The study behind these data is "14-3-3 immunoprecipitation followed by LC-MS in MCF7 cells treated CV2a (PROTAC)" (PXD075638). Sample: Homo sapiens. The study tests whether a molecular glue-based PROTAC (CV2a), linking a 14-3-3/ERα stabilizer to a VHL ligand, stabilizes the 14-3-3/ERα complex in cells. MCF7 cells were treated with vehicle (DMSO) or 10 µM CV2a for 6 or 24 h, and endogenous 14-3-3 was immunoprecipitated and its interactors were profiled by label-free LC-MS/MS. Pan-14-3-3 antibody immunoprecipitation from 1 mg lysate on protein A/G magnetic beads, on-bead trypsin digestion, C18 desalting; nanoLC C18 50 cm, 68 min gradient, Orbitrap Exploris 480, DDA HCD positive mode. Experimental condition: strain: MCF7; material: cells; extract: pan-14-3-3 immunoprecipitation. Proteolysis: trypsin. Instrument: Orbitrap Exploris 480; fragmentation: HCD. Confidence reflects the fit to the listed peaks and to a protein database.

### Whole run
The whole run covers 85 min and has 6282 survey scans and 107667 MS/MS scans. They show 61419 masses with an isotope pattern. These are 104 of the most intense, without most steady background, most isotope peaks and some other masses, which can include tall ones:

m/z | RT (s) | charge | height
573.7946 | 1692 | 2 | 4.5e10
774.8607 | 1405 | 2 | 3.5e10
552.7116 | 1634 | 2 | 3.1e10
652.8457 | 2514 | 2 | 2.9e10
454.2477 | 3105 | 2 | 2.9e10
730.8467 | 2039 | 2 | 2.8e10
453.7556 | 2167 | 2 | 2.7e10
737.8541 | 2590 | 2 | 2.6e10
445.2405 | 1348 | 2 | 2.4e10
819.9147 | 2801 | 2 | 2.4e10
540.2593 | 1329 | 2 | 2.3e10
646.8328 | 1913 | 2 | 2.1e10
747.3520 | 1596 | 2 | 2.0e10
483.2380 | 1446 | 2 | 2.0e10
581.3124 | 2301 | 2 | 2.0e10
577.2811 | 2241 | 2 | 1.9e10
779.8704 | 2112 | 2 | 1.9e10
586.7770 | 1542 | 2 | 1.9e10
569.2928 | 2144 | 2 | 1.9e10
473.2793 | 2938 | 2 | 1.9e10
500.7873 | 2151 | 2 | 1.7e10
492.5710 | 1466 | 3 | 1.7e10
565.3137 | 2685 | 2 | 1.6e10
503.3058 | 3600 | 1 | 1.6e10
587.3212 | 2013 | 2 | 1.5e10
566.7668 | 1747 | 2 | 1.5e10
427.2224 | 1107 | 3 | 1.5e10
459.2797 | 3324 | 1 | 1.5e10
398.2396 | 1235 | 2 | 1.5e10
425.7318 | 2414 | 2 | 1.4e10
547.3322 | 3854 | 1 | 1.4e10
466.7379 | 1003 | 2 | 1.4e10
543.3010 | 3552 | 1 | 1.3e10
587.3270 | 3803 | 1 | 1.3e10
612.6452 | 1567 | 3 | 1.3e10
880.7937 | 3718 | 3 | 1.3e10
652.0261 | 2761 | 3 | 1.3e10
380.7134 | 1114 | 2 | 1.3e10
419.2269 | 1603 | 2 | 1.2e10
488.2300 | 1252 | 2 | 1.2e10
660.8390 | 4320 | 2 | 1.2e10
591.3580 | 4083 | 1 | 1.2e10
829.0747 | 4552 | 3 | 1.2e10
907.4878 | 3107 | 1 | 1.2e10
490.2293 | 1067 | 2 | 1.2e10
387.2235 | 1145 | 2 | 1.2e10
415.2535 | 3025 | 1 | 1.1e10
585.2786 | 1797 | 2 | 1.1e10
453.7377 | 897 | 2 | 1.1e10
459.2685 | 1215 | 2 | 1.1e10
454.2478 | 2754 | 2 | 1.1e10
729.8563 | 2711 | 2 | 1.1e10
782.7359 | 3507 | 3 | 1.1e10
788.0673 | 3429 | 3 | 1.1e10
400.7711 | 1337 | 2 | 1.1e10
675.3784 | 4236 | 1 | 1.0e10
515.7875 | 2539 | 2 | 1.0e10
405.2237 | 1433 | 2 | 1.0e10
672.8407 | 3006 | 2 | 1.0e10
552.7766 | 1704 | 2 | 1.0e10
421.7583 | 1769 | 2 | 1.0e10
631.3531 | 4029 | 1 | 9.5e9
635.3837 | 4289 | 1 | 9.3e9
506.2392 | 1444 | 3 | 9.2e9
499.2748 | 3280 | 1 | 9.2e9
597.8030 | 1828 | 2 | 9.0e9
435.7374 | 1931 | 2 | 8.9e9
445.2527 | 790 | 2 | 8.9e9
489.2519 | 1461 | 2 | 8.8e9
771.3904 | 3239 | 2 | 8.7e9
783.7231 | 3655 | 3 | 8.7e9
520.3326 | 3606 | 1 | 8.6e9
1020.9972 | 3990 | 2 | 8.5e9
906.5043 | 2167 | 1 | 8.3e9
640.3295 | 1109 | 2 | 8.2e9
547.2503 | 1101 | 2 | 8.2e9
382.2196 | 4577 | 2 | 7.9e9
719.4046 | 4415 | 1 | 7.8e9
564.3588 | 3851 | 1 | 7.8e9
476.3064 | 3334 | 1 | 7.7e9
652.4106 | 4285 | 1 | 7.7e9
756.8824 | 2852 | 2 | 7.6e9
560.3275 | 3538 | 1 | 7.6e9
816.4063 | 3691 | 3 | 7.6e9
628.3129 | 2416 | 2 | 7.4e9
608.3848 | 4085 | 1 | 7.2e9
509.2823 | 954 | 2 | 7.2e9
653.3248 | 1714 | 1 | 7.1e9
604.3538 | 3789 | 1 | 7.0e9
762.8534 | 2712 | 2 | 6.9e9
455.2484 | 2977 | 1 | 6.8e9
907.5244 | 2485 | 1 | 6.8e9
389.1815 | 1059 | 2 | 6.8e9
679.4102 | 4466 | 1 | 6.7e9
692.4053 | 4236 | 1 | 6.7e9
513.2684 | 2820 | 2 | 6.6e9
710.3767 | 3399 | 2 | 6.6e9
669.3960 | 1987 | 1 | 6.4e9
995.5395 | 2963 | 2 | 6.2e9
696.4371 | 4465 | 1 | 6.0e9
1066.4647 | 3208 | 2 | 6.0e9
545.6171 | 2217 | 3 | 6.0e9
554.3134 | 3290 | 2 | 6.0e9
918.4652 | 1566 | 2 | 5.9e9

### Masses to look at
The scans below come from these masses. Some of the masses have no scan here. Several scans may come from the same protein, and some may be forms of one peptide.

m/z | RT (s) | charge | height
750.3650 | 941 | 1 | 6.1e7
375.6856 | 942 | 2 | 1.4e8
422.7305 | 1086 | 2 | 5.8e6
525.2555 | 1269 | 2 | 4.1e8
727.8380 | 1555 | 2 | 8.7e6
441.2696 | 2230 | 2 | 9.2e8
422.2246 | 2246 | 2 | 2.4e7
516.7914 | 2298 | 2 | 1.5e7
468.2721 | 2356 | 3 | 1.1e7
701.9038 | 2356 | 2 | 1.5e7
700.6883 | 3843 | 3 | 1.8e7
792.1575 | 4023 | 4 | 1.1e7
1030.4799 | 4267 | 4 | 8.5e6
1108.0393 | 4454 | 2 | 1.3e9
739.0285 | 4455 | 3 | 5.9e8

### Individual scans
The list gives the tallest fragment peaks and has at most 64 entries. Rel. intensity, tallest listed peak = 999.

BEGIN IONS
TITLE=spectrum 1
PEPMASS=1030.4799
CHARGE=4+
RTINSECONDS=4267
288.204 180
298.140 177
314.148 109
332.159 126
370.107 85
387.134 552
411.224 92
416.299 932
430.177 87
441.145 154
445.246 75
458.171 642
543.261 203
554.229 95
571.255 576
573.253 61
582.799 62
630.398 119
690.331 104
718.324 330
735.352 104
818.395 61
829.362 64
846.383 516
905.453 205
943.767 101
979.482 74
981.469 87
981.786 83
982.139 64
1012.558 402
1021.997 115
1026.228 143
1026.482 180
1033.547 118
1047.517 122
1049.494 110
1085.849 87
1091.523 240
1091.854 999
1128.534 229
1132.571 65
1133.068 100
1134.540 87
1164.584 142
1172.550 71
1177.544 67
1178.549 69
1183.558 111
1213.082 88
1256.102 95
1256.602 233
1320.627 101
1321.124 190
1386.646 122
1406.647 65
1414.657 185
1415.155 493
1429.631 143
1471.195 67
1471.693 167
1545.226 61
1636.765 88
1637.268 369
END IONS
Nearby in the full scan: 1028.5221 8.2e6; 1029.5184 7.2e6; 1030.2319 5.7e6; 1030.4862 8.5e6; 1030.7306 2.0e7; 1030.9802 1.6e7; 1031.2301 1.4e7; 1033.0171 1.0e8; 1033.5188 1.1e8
Assignments: 1091.854 -> y28^3+; 416.299 -> y3; 458.171 -> b4; 571.255 -> b5; 387.134 -> b3; 846.383 -> b7; 1415.155 -> y24^2+; 1637.268 -> y28^2+; 718.324 -> b6; 1256.602 -> y21^2+; 905.453 -> y7; 543.261 -> a5; 1321.124 -> y22^2+; 1026.482 -> p-NH3^4+ M+1; 298.140 -> internal PEA; 1471.693 -> y25^2+; 1026.228 -> p-NH3^4+; 1164.584 -> y9; 1386.646 -> y23^2+; 630.398 -> y5; 1033.547 -> y8; 1183.558 -> y30^3+; 690.331 -> a6; 943.767 -> y24^3+; 1133.068 -> y19^2+; 411.224 -> internal PEAL; 1213.082 -> y20^2+; 981.469 -> y25^3+; 1134.540 -> y29^3+; 430.177 -> a4; 445.246 -> internal PSFL; 979.482 -> y16^2+; 1178.549 -> b10 M+1; 1177.544 -> b10; 1406.647 -> y24-NH3^2+; 829.362 -> b7-NH3; 582.799 -> y9^2+; 1545.226 -> y26^2+; 818.395 -> a7
Assignment: C(cam)PEALFQPSFLGMESC(cam)GIHETTFN(deam)SIMKC(cam)DVDIRK
Certainty: weak
Alternatives: C(cam)PEALFQPSFLGMESC(cam)GIHETTFNSIMKC(cam)DVDIRK as its M+1 isotope - very weak
The 1 Da shift has two readings: isotope or deamidation.

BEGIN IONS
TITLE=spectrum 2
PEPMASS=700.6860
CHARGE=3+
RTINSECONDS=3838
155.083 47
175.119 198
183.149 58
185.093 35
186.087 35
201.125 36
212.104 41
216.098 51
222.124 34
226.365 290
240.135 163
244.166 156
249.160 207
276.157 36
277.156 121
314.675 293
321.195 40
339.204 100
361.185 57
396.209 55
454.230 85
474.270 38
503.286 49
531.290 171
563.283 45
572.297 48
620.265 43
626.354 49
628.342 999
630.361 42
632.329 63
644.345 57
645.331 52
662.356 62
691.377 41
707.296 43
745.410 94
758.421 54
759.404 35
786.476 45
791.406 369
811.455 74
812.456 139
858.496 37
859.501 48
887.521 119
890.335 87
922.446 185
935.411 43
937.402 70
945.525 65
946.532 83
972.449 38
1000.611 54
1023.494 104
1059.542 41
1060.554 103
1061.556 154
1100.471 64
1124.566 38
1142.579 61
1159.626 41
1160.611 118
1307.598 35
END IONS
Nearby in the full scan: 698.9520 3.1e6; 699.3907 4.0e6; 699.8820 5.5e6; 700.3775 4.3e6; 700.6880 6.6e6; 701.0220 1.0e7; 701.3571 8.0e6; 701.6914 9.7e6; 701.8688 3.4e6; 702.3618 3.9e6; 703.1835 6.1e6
Assignments: 628.342 -> y6; 791.406 -> y7; 314.675 -> y6^2+; 249.160 -> a2; 175.119 -> y1; 922.446 -> y8; 531.290 -> y5; 277.156 -> b2; 1023.494 -> y9; 339.204 -> internal PGIA; 454.230 -> internal PGIAD; 662.356 -> b6; 361.185 -> y3; 644.345 -> b6-H2O; 396.209 -> y7^2+; 645.331 -> b6-NH3; 216.098 -> internal NT; 155.083 -> internal PG; 563.283 -> b5; 1059.542 -> b11-H2O; 474.270 -> y4; 201.125 -> internal TV; 1307.598 -> y13-H2O; 186.087 -> internal AN
Assignment: LYANTVLSGGTTMYPGIADR
Certainty: very strong
Alternatives: none in contention

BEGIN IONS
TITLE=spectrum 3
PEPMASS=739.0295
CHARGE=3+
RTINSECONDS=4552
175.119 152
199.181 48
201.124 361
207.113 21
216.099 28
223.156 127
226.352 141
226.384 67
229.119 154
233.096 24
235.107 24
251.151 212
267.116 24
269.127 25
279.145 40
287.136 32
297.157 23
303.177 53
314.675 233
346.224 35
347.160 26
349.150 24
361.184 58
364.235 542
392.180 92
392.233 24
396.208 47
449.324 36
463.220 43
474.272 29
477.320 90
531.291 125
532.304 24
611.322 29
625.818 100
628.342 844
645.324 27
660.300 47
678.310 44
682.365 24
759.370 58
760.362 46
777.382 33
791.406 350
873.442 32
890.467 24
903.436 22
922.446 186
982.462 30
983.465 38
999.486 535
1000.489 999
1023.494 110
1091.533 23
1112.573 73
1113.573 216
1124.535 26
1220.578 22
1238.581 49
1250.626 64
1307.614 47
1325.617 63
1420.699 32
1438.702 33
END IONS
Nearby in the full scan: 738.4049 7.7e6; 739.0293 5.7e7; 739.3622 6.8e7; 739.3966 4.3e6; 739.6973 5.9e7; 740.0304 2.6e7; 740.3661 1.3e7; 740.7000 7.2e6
Compared with scan 2, this peptide measures about 115.03 Da heavier. The peaks in common include scan 2's y4, y5, y6, y6^2+, y7, y7^2+, y8 and y9. Moved by the same mass: scan 2's b2 to 392.180 (b3 here), b5 to 678.310 (b6 here), b6 to 777.382 (b7 here).
Assignments: 628.342 -> y6; 201.124 -> a2; 791.406 -> y7; 314.675 -> y6^2+; 922.446 -> y8; 229.119 -> b2; 175.119 -> y1; 531.291 -> y5; 1023.494 -> y9; 392.180 -> b3; 1325.617 -> y13; 361.184 -> y3; 759.370 -> b7-H2O; 1238.581 -> y12; 1307.614 -> y13-H2O; 660.300 -> b6-H2O; 396.208 -> y7^2+; 678.310 -> b6; 463.220 -> b4; 777.382 -> b7; 1438.702 -> y14; 287.136 -> internal ANT; 873.442 -> b8-NH3; 1420.699 -> y14-H2O; 611.322 -> y6-NH3; 474.272 -> y4; 216.099 -> internal NT; 1124.535 -> y10; 269.127 -> internal ANT-H2O; 235.107 -> internal YA; 890.467 -> b8; 349.150 -> internal YAN; 233.096 -> internal TM; 1091.533 -> b11; 1220.578 -> y12-H2O; 207.113 -> internal YA-CO
Assignment: DLYANTVLSGGTTMYPGIADR
Certainty: very strong
Alternatives: none in contention

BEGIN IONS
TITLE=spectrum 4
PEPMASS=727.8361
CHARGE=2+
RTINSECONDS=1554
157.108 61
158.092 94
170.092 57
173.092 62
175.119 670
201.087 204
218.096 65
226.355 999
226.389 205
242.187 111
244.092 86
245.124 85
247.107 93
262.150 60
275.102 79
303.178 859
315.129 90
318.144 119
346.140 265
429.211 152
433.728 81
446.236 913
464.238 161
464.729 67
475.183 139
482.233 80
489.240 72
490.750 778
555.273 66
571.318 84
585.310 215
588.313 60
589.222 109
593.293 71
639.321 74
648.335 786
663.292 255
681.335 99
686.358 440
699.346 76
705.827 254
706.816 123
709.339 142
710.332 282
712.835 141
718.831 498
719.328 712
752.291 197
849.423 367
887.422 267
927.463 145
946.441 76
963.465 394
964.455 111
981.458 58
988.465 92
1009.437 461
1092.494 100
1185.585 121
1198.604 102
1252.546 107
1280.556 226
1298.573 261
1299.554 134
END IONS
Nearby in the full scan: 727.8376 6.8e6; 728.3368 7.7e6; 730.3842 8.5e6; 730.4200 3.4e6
Assignments: 446.236 -> y4; 490.750 -> y8^2+; 719.328 -> p-NH3^2+; 175.119 -> y1; 718.831 -> p-H2O^2+; 1009.437 -> b8; 686.358 -> y6-NH3; 963.465 -> y8-NH3; 849.423 -> y7-NH3; 346.140 -> b3; 1280.556 -> b11; 585.310 -> y5-NH3; 201.087 -> internal AE; 752.291 -> b6; 429.211 -> y4-NH3; 475.183 -> b4; 318.144 -> a3; 589.222 -> b5; 158.092 -> y1-NH3; 247.107 -> a2; 315.129 -> internal AEN; 244.092 -> internal EN; 245.124 -> y2-NH3; 433.728 -> y7^2+; 482.233 -> y8-NH3^2+; 275.102 -> b2; 555.273 -> y9^2+; 173.092 -> internal AE-CO; 157.108 -> y1-H2O; 262.150 -> y2
Assignment: (pyro)-QYAENYTRPSSR
Certainty: very strong
Alternatives: none in contention

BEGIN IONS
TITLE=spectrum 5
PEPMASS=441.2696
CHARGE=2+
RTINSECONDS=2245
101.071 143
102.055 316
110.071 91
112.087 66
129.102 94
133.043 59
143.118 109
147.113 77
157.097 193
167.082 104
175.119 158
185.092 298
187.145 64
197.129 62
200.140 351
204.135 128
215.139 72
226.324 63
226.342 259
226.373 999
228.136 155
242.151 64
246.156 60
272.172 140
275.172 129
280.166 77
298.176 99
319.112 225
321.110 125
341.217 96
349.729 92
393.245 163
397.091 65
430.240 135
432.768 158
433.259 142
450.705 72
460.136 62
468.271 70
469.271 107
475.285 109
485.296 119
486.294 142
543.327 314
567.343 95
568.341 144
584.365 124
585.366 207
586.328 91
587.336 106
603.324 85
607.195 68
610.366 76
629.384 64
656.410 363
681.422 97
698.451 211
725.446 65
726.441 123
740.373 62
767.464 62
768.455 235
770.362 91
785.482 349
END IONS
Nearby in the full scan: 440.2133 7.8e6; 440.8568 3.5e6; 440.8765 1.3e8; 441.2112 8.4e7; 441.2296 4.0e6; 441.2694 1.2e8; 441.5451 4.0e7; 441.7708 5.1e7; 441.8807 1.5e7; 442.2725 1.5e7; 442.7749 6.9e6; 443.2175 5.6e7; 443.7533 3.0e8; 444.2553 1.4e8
Assignments: 185.092 -> b2; 157.097 -> a2; 175.119 -> y1; 272.172 -> y2; 584.365 -> y5; 485.296 -> y4; 167.082 -> b2-H2O; 298.176 -> b3; 280.166 -> b3-H2O; 610.366 -> b6; 468.271 -> y4-NH3; 112.087 -> imm(R-NH3)
Assignment: PSIVGRPR
Certainty: very strong
Alternatives: none in contention

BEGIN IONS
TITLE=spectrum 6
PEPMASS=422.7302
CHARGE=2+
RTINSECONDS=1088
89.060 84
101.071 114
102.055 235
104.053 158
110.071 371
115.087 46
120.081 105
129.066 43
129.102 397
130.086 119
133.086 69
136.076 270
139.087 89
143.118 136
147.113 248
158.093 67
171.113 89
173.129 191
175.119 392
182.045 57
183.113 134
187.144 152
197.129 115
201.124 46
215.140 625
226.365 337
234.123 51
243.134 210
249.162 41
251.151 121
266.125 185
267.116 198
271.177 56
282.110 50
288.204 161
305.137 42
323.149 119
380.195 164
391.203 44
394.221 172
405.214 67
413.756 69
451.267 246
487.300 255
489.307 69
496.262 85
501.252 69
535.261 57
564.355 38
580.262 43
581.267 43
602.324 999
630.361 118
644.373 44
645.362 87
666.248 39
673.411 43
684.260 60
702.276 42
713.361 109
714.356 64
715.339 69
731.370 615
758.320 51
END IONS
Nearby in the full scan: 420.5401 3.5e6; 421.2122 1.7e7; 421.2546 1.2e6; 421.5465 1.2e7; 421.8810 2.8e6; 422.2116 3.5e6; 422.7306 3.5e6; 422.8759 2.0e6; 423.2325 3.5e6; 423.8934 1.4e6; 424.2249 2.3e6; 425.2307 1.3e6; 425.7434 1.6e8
Assignments: 602.324 -> y5; 215.140 -> a2; 731.370 -> y6; 175.119 -> y1; 487.300 -> y4; 102.055 -> imm(E); 243.134 -> b2; 288.204 -> y2; 101.071 -> imm(Q); 713.361 -> y6-H2O; 158.093 -> y1-NH3; 271.177 -> y2-NH3
Assignment: LEDAQLR
Certainty: very strong
Alternatives: none in contention

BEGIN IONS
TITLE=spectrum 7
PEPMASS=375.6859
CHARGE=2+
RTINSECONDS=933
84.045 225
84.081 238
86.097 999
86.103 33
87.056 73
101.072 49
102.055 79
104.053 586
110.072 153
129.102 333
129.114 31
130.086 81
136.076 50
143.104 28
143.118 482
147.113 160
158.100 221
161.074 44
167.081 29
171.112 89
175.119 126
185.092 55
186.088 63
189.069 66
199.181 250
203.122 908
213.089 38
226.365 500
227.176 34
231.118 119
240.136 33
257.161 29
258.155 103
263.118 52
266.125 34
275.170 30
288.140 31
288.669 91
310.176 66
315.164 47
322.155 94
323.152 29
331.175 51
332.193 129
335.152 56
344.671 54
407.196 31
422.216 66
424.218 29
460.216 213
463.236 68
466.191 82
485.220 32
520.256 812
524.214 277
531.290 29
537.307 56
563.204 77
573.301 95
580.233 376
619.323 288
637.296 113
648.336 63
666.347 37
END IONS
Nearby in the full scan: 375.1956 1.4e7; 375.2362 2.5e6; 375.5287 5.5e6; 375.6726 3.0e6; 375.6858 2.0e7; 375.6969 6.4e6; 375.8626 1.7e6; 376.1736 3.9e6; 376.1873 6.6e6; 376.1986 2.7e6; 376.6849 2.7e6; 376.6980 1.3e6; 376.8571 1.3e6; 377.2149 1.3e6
Assignments: 203.122 -> a2; 520.256 -> y5; 104.053 -> imm(M); 129.102 -> y1-H2O; 619.323 -> y6; 84.081 -> imm(K-NH3); 84.045 -> imm(Q-NH3); 147.113 -> y1; 332.193 -> y3; 231.118 -> b2; 130.086 -> y1-NH3; 463.236 -> y4; 101.072 -> imm(Q); 315.164 -> y3-NH3; 288.140 -> b3; 275.170 -> y2; 257.161 -> y2-H2O
Assignment: MVGMGQK
Certainty: very strong
Alternatives: none in contention

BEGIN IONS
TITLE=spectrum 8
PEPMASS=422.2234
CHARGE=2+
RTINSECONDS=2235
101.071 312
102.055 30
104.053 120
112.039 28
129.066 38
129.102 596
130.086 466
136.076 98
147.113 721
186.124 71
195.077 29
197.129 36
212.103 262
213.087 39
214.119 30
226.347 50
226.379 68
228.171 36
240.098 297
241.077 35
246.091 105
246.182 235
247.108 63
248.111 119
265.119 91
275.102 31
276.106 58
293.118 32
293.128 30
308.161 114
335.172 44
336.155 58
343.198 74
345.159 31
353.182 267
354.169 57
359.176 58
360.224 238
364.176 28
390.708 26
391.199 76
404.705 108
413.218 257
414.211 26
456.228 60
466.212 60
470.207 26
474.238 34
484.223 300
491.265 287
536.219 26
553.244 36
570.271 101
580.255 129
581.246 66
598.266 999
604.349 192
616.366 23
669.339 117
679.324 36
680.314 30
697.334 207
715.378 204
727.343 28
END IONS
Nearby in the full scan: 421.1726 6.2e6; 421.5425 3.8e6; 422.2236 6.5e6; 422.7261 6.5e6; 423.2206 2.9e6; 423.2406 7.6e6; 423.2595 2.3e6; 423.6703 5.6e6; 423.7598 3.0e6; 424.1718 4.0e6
Assignments: 598.266 -> b5; 147.113 -> y1; 129.102 -> y1-H2O; 130.086 -> y1-NH3; 101.071 -> a1; 212.103 -> b2-CH4SO; 413.218 -> p-H2O^2+; 246.182 -> y2; 697.334 -> b6; 715.378 -> y6; 580.255 -> b5-H2O; 104.053 -> imm(M); 669.339 -> a6; 570.271 -> a5; 679.324 -> b6-H2O; 228.171 -> y2-H2O; 345.159 -> a3; 680.314 -> b6-NH3; 470.207 -> b4
Assignment: QM(ox)PPQVK
Certainty: moderate
Alternatives: QMP(ox)PQVK - very weak; QMPP(ox)QVK - very weak
These differ only in where the modification sits.

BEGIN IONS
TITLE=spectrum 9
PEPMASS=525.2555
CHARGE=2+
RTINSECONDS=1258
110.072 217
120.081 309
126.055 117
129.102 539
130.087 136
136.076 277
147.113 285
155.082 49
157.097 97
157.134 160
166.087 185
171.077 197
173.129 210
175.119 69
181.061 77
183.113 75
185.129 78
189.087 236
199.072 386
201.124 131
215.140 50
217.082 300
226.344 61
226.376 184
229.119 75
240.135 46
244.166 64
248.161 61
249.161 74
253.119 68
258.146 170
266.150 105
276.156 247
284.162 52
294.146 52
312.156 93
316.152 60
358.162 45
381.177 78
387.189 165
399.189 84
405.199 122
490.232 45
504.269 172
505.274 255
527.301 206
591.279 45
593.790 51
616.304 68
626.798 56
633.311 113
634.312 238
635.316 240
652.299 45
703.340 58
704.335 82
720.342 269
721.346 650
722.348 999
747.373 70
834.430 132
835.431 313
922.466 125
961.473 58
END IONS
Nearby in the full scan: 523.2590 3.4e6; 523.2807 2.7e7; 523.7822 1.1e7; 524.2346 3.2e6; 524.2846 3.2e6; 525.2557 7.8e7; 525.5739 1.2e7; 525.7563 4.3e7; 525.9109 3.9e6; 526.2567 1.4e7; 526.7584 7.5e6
Assignments: 129.102 -> y1-H2O; 199.072 -> b2-H2O; 217.082 -> b2; 147.113 -> y1; 720.342 -> y6; 276.156 -> y2; 189.087 -> a2; 504.269 -> y4; 258.146 -> y2-H2O; 387.189 -> y3-H2O; 130.087 -> y1-NH3; 405.199 -> y3; 633.311 -> y5; 312.156 -> b3-H2O; 399.189 -> b4-H2O; 316.152 -> internal SEV; 358.162 -> internal EVE
Assignment: ESLSEVEEK
Certainty: very strong
Alternatives: none in contention

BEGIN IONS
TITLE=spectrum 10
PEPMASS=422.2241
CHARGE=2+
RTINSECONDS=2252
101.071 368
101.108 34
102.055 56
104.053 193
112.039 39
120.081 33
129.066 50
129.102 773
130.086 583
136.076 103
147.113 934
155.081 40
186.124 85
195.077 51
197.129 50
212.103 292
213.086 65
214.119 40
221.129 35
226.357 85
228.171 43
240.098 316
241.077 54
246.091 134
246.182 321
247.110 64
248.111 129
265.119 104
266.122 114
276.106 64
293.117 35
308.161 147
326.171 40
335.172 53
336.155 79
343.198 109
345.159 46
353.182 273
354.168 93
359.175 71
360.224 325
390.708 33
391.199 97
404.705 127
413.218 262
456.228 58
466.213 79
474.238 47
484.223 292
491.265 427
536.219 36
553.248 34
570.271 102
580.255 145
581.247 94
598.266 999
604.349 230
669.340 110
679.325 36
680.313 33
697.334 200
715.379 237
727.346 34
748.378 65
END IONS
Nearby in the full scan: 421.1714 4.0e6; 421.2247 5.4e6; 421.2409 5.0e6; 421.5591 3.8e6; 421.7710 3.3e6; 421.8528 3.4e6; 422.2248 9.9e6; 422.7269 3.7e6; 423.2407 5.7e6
Assignments: 598.266 -> b5; 147.113 -> y1; 129.102 -> y1-H2O; 130.086 -> y1-NH3; 101.071 -> a1; 246.182 -> y2; 212.103 -> b2-CH4SO; 413.218 -> p-H2O^2+; 715.379 -> y6; 697.334 -> b6; 104.053 -> imm(M); 580.255 -> b5-H2O; 669.340 -> a6; 570.271 -> a5; 345.159 -> a3; 228.171 -> y2-H2O; 679.325 -> b6-H2O; 101.108 -> imm(K); 680.313 -> b6-NH3
Assignment: QM(ox)PPQVK
Certainty: moderate
Alternatives: QMP(ox)PQVK - very weak; QMPP(ox)QVK - very weak
These differ only in where the modification sits.

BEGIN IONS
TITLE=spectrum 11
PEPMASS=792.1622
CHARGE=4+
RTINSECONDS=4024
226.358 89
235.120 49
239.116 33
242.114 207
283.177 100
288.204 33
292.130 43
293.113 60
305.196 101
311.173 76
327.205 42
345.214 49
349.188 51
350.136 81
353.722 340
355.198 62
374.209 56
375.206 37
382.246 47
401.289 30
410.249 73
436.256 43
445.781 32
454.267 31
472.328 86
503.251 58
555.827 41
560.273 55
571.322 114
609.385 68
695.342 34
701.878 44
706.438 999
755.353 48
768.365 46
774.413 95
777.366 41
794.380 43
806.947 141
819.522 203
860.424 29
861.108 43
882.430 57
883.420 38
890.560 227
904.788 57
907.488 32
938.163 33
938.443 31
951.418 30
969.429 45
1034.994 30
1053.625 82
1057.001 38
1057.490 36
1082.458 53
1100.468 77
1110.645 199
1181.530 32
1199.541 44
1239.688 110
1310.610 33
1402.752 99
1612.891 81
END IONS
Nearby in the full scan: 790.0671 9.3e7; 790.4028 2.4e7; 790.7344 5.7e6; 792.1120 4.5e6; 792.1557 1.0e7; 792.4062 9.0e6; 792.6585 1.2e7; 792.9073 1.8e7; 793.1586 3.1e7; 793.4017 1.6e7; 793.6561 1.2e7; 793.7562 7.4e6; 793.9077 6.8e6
Assignments: 706.438 -> y6; 353.722 -> y6^2+; 890.560 -> y8; 242.114 -> b3; 819.522 -> y7; 1110.645 -> y10; 806.947 -> y14^2+; 571.322 -> y15^3+; 1239.688 -> y11; 305.196 -> y5^2+; 1402.752 -> y12; 472.328 -> y4; 1053.625 -> y9; 350.136 -> internal YEG; 1612.891 -> y14; 609.385 -> y5; 355.198 -> b4; 293.113 -> internal YE; 503.251 -> internal PIYE; 882.430 -> b18^2+; 904.788 -> y25^3+; 374.209 -> internal PIY; 560.273 -> internal PIYEG; 235.120 -> internal PH; 768.365 -> b16-H2O^2+; 701.878 -> y12^2+; 861.108 -> y24^3+; 436.256 -> b5-H2O; 292.130 -> internal GYA; 327.205 -> a4; 555.827 -> y10^2+; 777.366 -> b16^2+; 1057.001 -> b21^2+; 239.116 -> internal TH; 288.204 -> y2; 445.781 -> y8^2+; 454.267 -> b5; 401.289 -> y3
Assignment: T(-h2o)TGIVMDSGDGVTHTVPIYEGYALPHAILR
Certainty: weak
Alternatives: TT(-h2o)GIVMDSGDGVTHTVPIYEGYALPHAILR - weak
These differ only in where the modification sits.

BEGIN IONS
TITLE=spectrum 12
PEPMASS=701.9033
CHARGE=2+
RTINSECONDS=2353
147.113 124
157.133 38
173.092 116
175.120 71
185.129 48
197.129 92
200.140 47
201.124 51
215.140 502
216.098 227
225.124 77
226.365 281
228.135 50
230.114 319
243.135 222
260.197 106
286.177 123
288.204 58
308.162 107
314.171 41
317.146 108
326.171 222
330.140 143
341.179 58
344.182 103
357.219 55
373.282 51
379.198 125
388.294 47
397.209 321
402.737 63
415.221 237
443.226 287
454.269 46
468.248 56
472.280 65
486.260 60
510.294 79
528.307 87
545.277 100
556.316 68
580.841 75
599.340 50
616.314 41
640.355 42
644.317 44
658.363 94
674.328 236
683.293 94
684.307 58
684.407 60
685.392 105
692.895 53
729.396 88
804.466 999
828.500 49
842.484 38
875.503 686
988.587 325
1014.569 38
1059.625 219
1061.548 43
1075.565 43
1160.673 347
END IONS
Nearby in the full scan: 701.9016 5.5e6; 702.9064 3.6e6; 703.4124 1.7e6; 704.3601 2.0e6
Assignments: 804.466 -> y7; 875.503 -> y8; 215.140 -> a2; 1160.673 -> y11; 988.587 -> y9; 397.209 -> b4-H2O; 415.221 -> b4; 326.171 -> b3-H2O; 243.135 -> b2; 1059.625 -> y10; 147.113 -> y1; 286.177 -> internal ITA; 173.092 -> internal TA; 260.197 -> y2; 344.182 -> b3; 545.277 -> internal PSTMK; 658.363 -> internal PSTMKI; 528.307 -> b5; 510.294 -> b5-H2O; 225.124 -> b2-H2O; 580.841 -> y11^2+; 402.737 -> y7^2+; 692.895 -> p-H2O^2+; 599.340 -> b6; 185.129 -> internal AL; 388.294 -> y3; 157.133 -> internal AL-CO
Assignment: EITALAPSTMKIK
Certainty: very strong
Alternatives: none in contention

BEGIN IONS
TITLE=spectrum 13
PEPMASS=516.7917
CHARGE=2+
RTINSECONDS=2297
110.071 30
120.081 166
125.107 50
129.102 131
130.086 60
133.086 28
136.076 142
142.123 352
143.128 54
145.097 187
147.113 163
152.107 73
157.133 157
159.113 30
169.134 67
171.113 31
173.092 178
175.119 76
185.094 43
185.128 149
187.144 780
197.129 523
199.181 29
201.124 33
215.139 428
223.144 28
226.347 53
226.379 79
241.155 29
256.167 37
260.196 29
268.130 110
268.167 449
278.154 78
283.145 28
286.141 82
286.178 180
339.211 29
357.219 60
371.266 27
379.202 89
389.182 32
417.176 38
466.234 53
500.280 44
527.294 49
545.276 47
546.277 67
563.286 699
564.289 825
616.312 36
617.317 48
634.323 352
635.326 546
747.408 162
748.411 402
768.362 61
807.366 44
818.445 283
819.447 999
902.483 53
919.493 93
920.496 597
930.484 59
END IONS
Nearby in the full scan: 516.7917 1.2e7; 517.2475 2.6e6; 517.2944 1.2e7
Assignments: 187.144 -> a2; 563.286 -> y5; 197.129 -> b2-H2O; 268.167 -> b3-H2O; 215.139 -> b2; 634.323 -> y6; 818.445 -> y8; 145.097 -> internal TA-CO; 286.178 -> b3; 173.092 -> internal TA; 147.113 -> y1; 747.408 -> y7; 157.133 -> internal AL-CO; 185.128 -> internal AL; 129.102 -> y1-H2O; 268.130 -> internal PST-H2O; 919.493 -> y9; 379.202 -> y3; 286.141 -> internal PST; 278.154 -> y2; 130.086 -> y1-NH3; 466.234 -> y4; 545.276 -> y5-H2O; 185.094 -> internal PS; 256.167 -> internal ALA; 616.312 -> y6-H2O
Assignment: ITALAPSTMK
Certainty: very strong
Alternatives: none in contention

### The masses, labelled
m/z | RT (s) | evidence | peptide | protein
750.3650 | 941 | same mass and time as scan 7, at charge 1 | MVGMGQK | ACTG1 (or a close relative)
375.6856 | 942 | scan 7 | MVGMGQK | ACTG1 (or a close relative)
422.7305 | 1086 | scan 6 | LEDAQLR | WWC3
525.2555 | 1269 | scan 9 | ESLSEVEEK | LRRFIP2
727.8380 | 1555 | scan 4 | (pyro)-QYAENYTRPSSR | LRRFIP2
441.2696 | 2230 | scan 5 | PSIVGRPR | ACTG1 (or a close relative)
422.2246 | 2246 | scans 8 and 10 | QM(ox)PPQVK (site uncertain) | RESF1
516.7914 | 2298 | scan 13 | ITALAPSTMK | ACTG1 (or a close relative)
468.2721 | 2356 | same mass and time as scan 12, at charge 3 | EITALAPSTMKIK | ACTG1 (or a close relative)
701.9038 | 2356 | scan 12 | EITALAPSTMKIK | ACTG1 (or a close relative)
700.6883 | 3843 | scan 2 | LYANTVLSGGTTMYPGIADR | ACTG1 (or a close relative)
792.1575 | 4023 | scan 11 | T(-h2o)TGIVMDSGDGVTHTVPIYEGYALPHAILR (only a guess) | ACTG1 (or a close relative), if the peptide is right
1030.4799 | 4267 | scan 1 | C(cam)PEALFQPSFLGMESC(cam)GIHETTFN(deam)SIMKC(cam)DVDIRK (uncertain) | ACTG1 (or a close relative), if the peptide is right
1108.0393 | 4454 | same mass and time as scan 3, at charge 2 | DLYANTVLSGGTTMYPGIADR | ACTG1 (or a close relative)
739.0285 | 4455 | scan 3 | DLYANTVLSGGTTMYPGIADR | ACTG1 (or a close relative)

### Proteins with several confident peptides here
- Scans 2, 3, 5, 7, 12 and 13: 6 peptides of Actin, cytoplasmic 2 (ACTG1, P63261). These scans cover residues 32-39, 44-50, 292-312 and 316-328 of its 375 residues. Each could also come from a close relative. Scans 1 and 11 may belong here too.
- Scans 4 and 9: 2 peptides of Leucine-rich repeat flightless-interacting protein 2 (LRRFIP2, Q9Y608). These scans cover residues 299-310 and 370-378 of its 721 residues.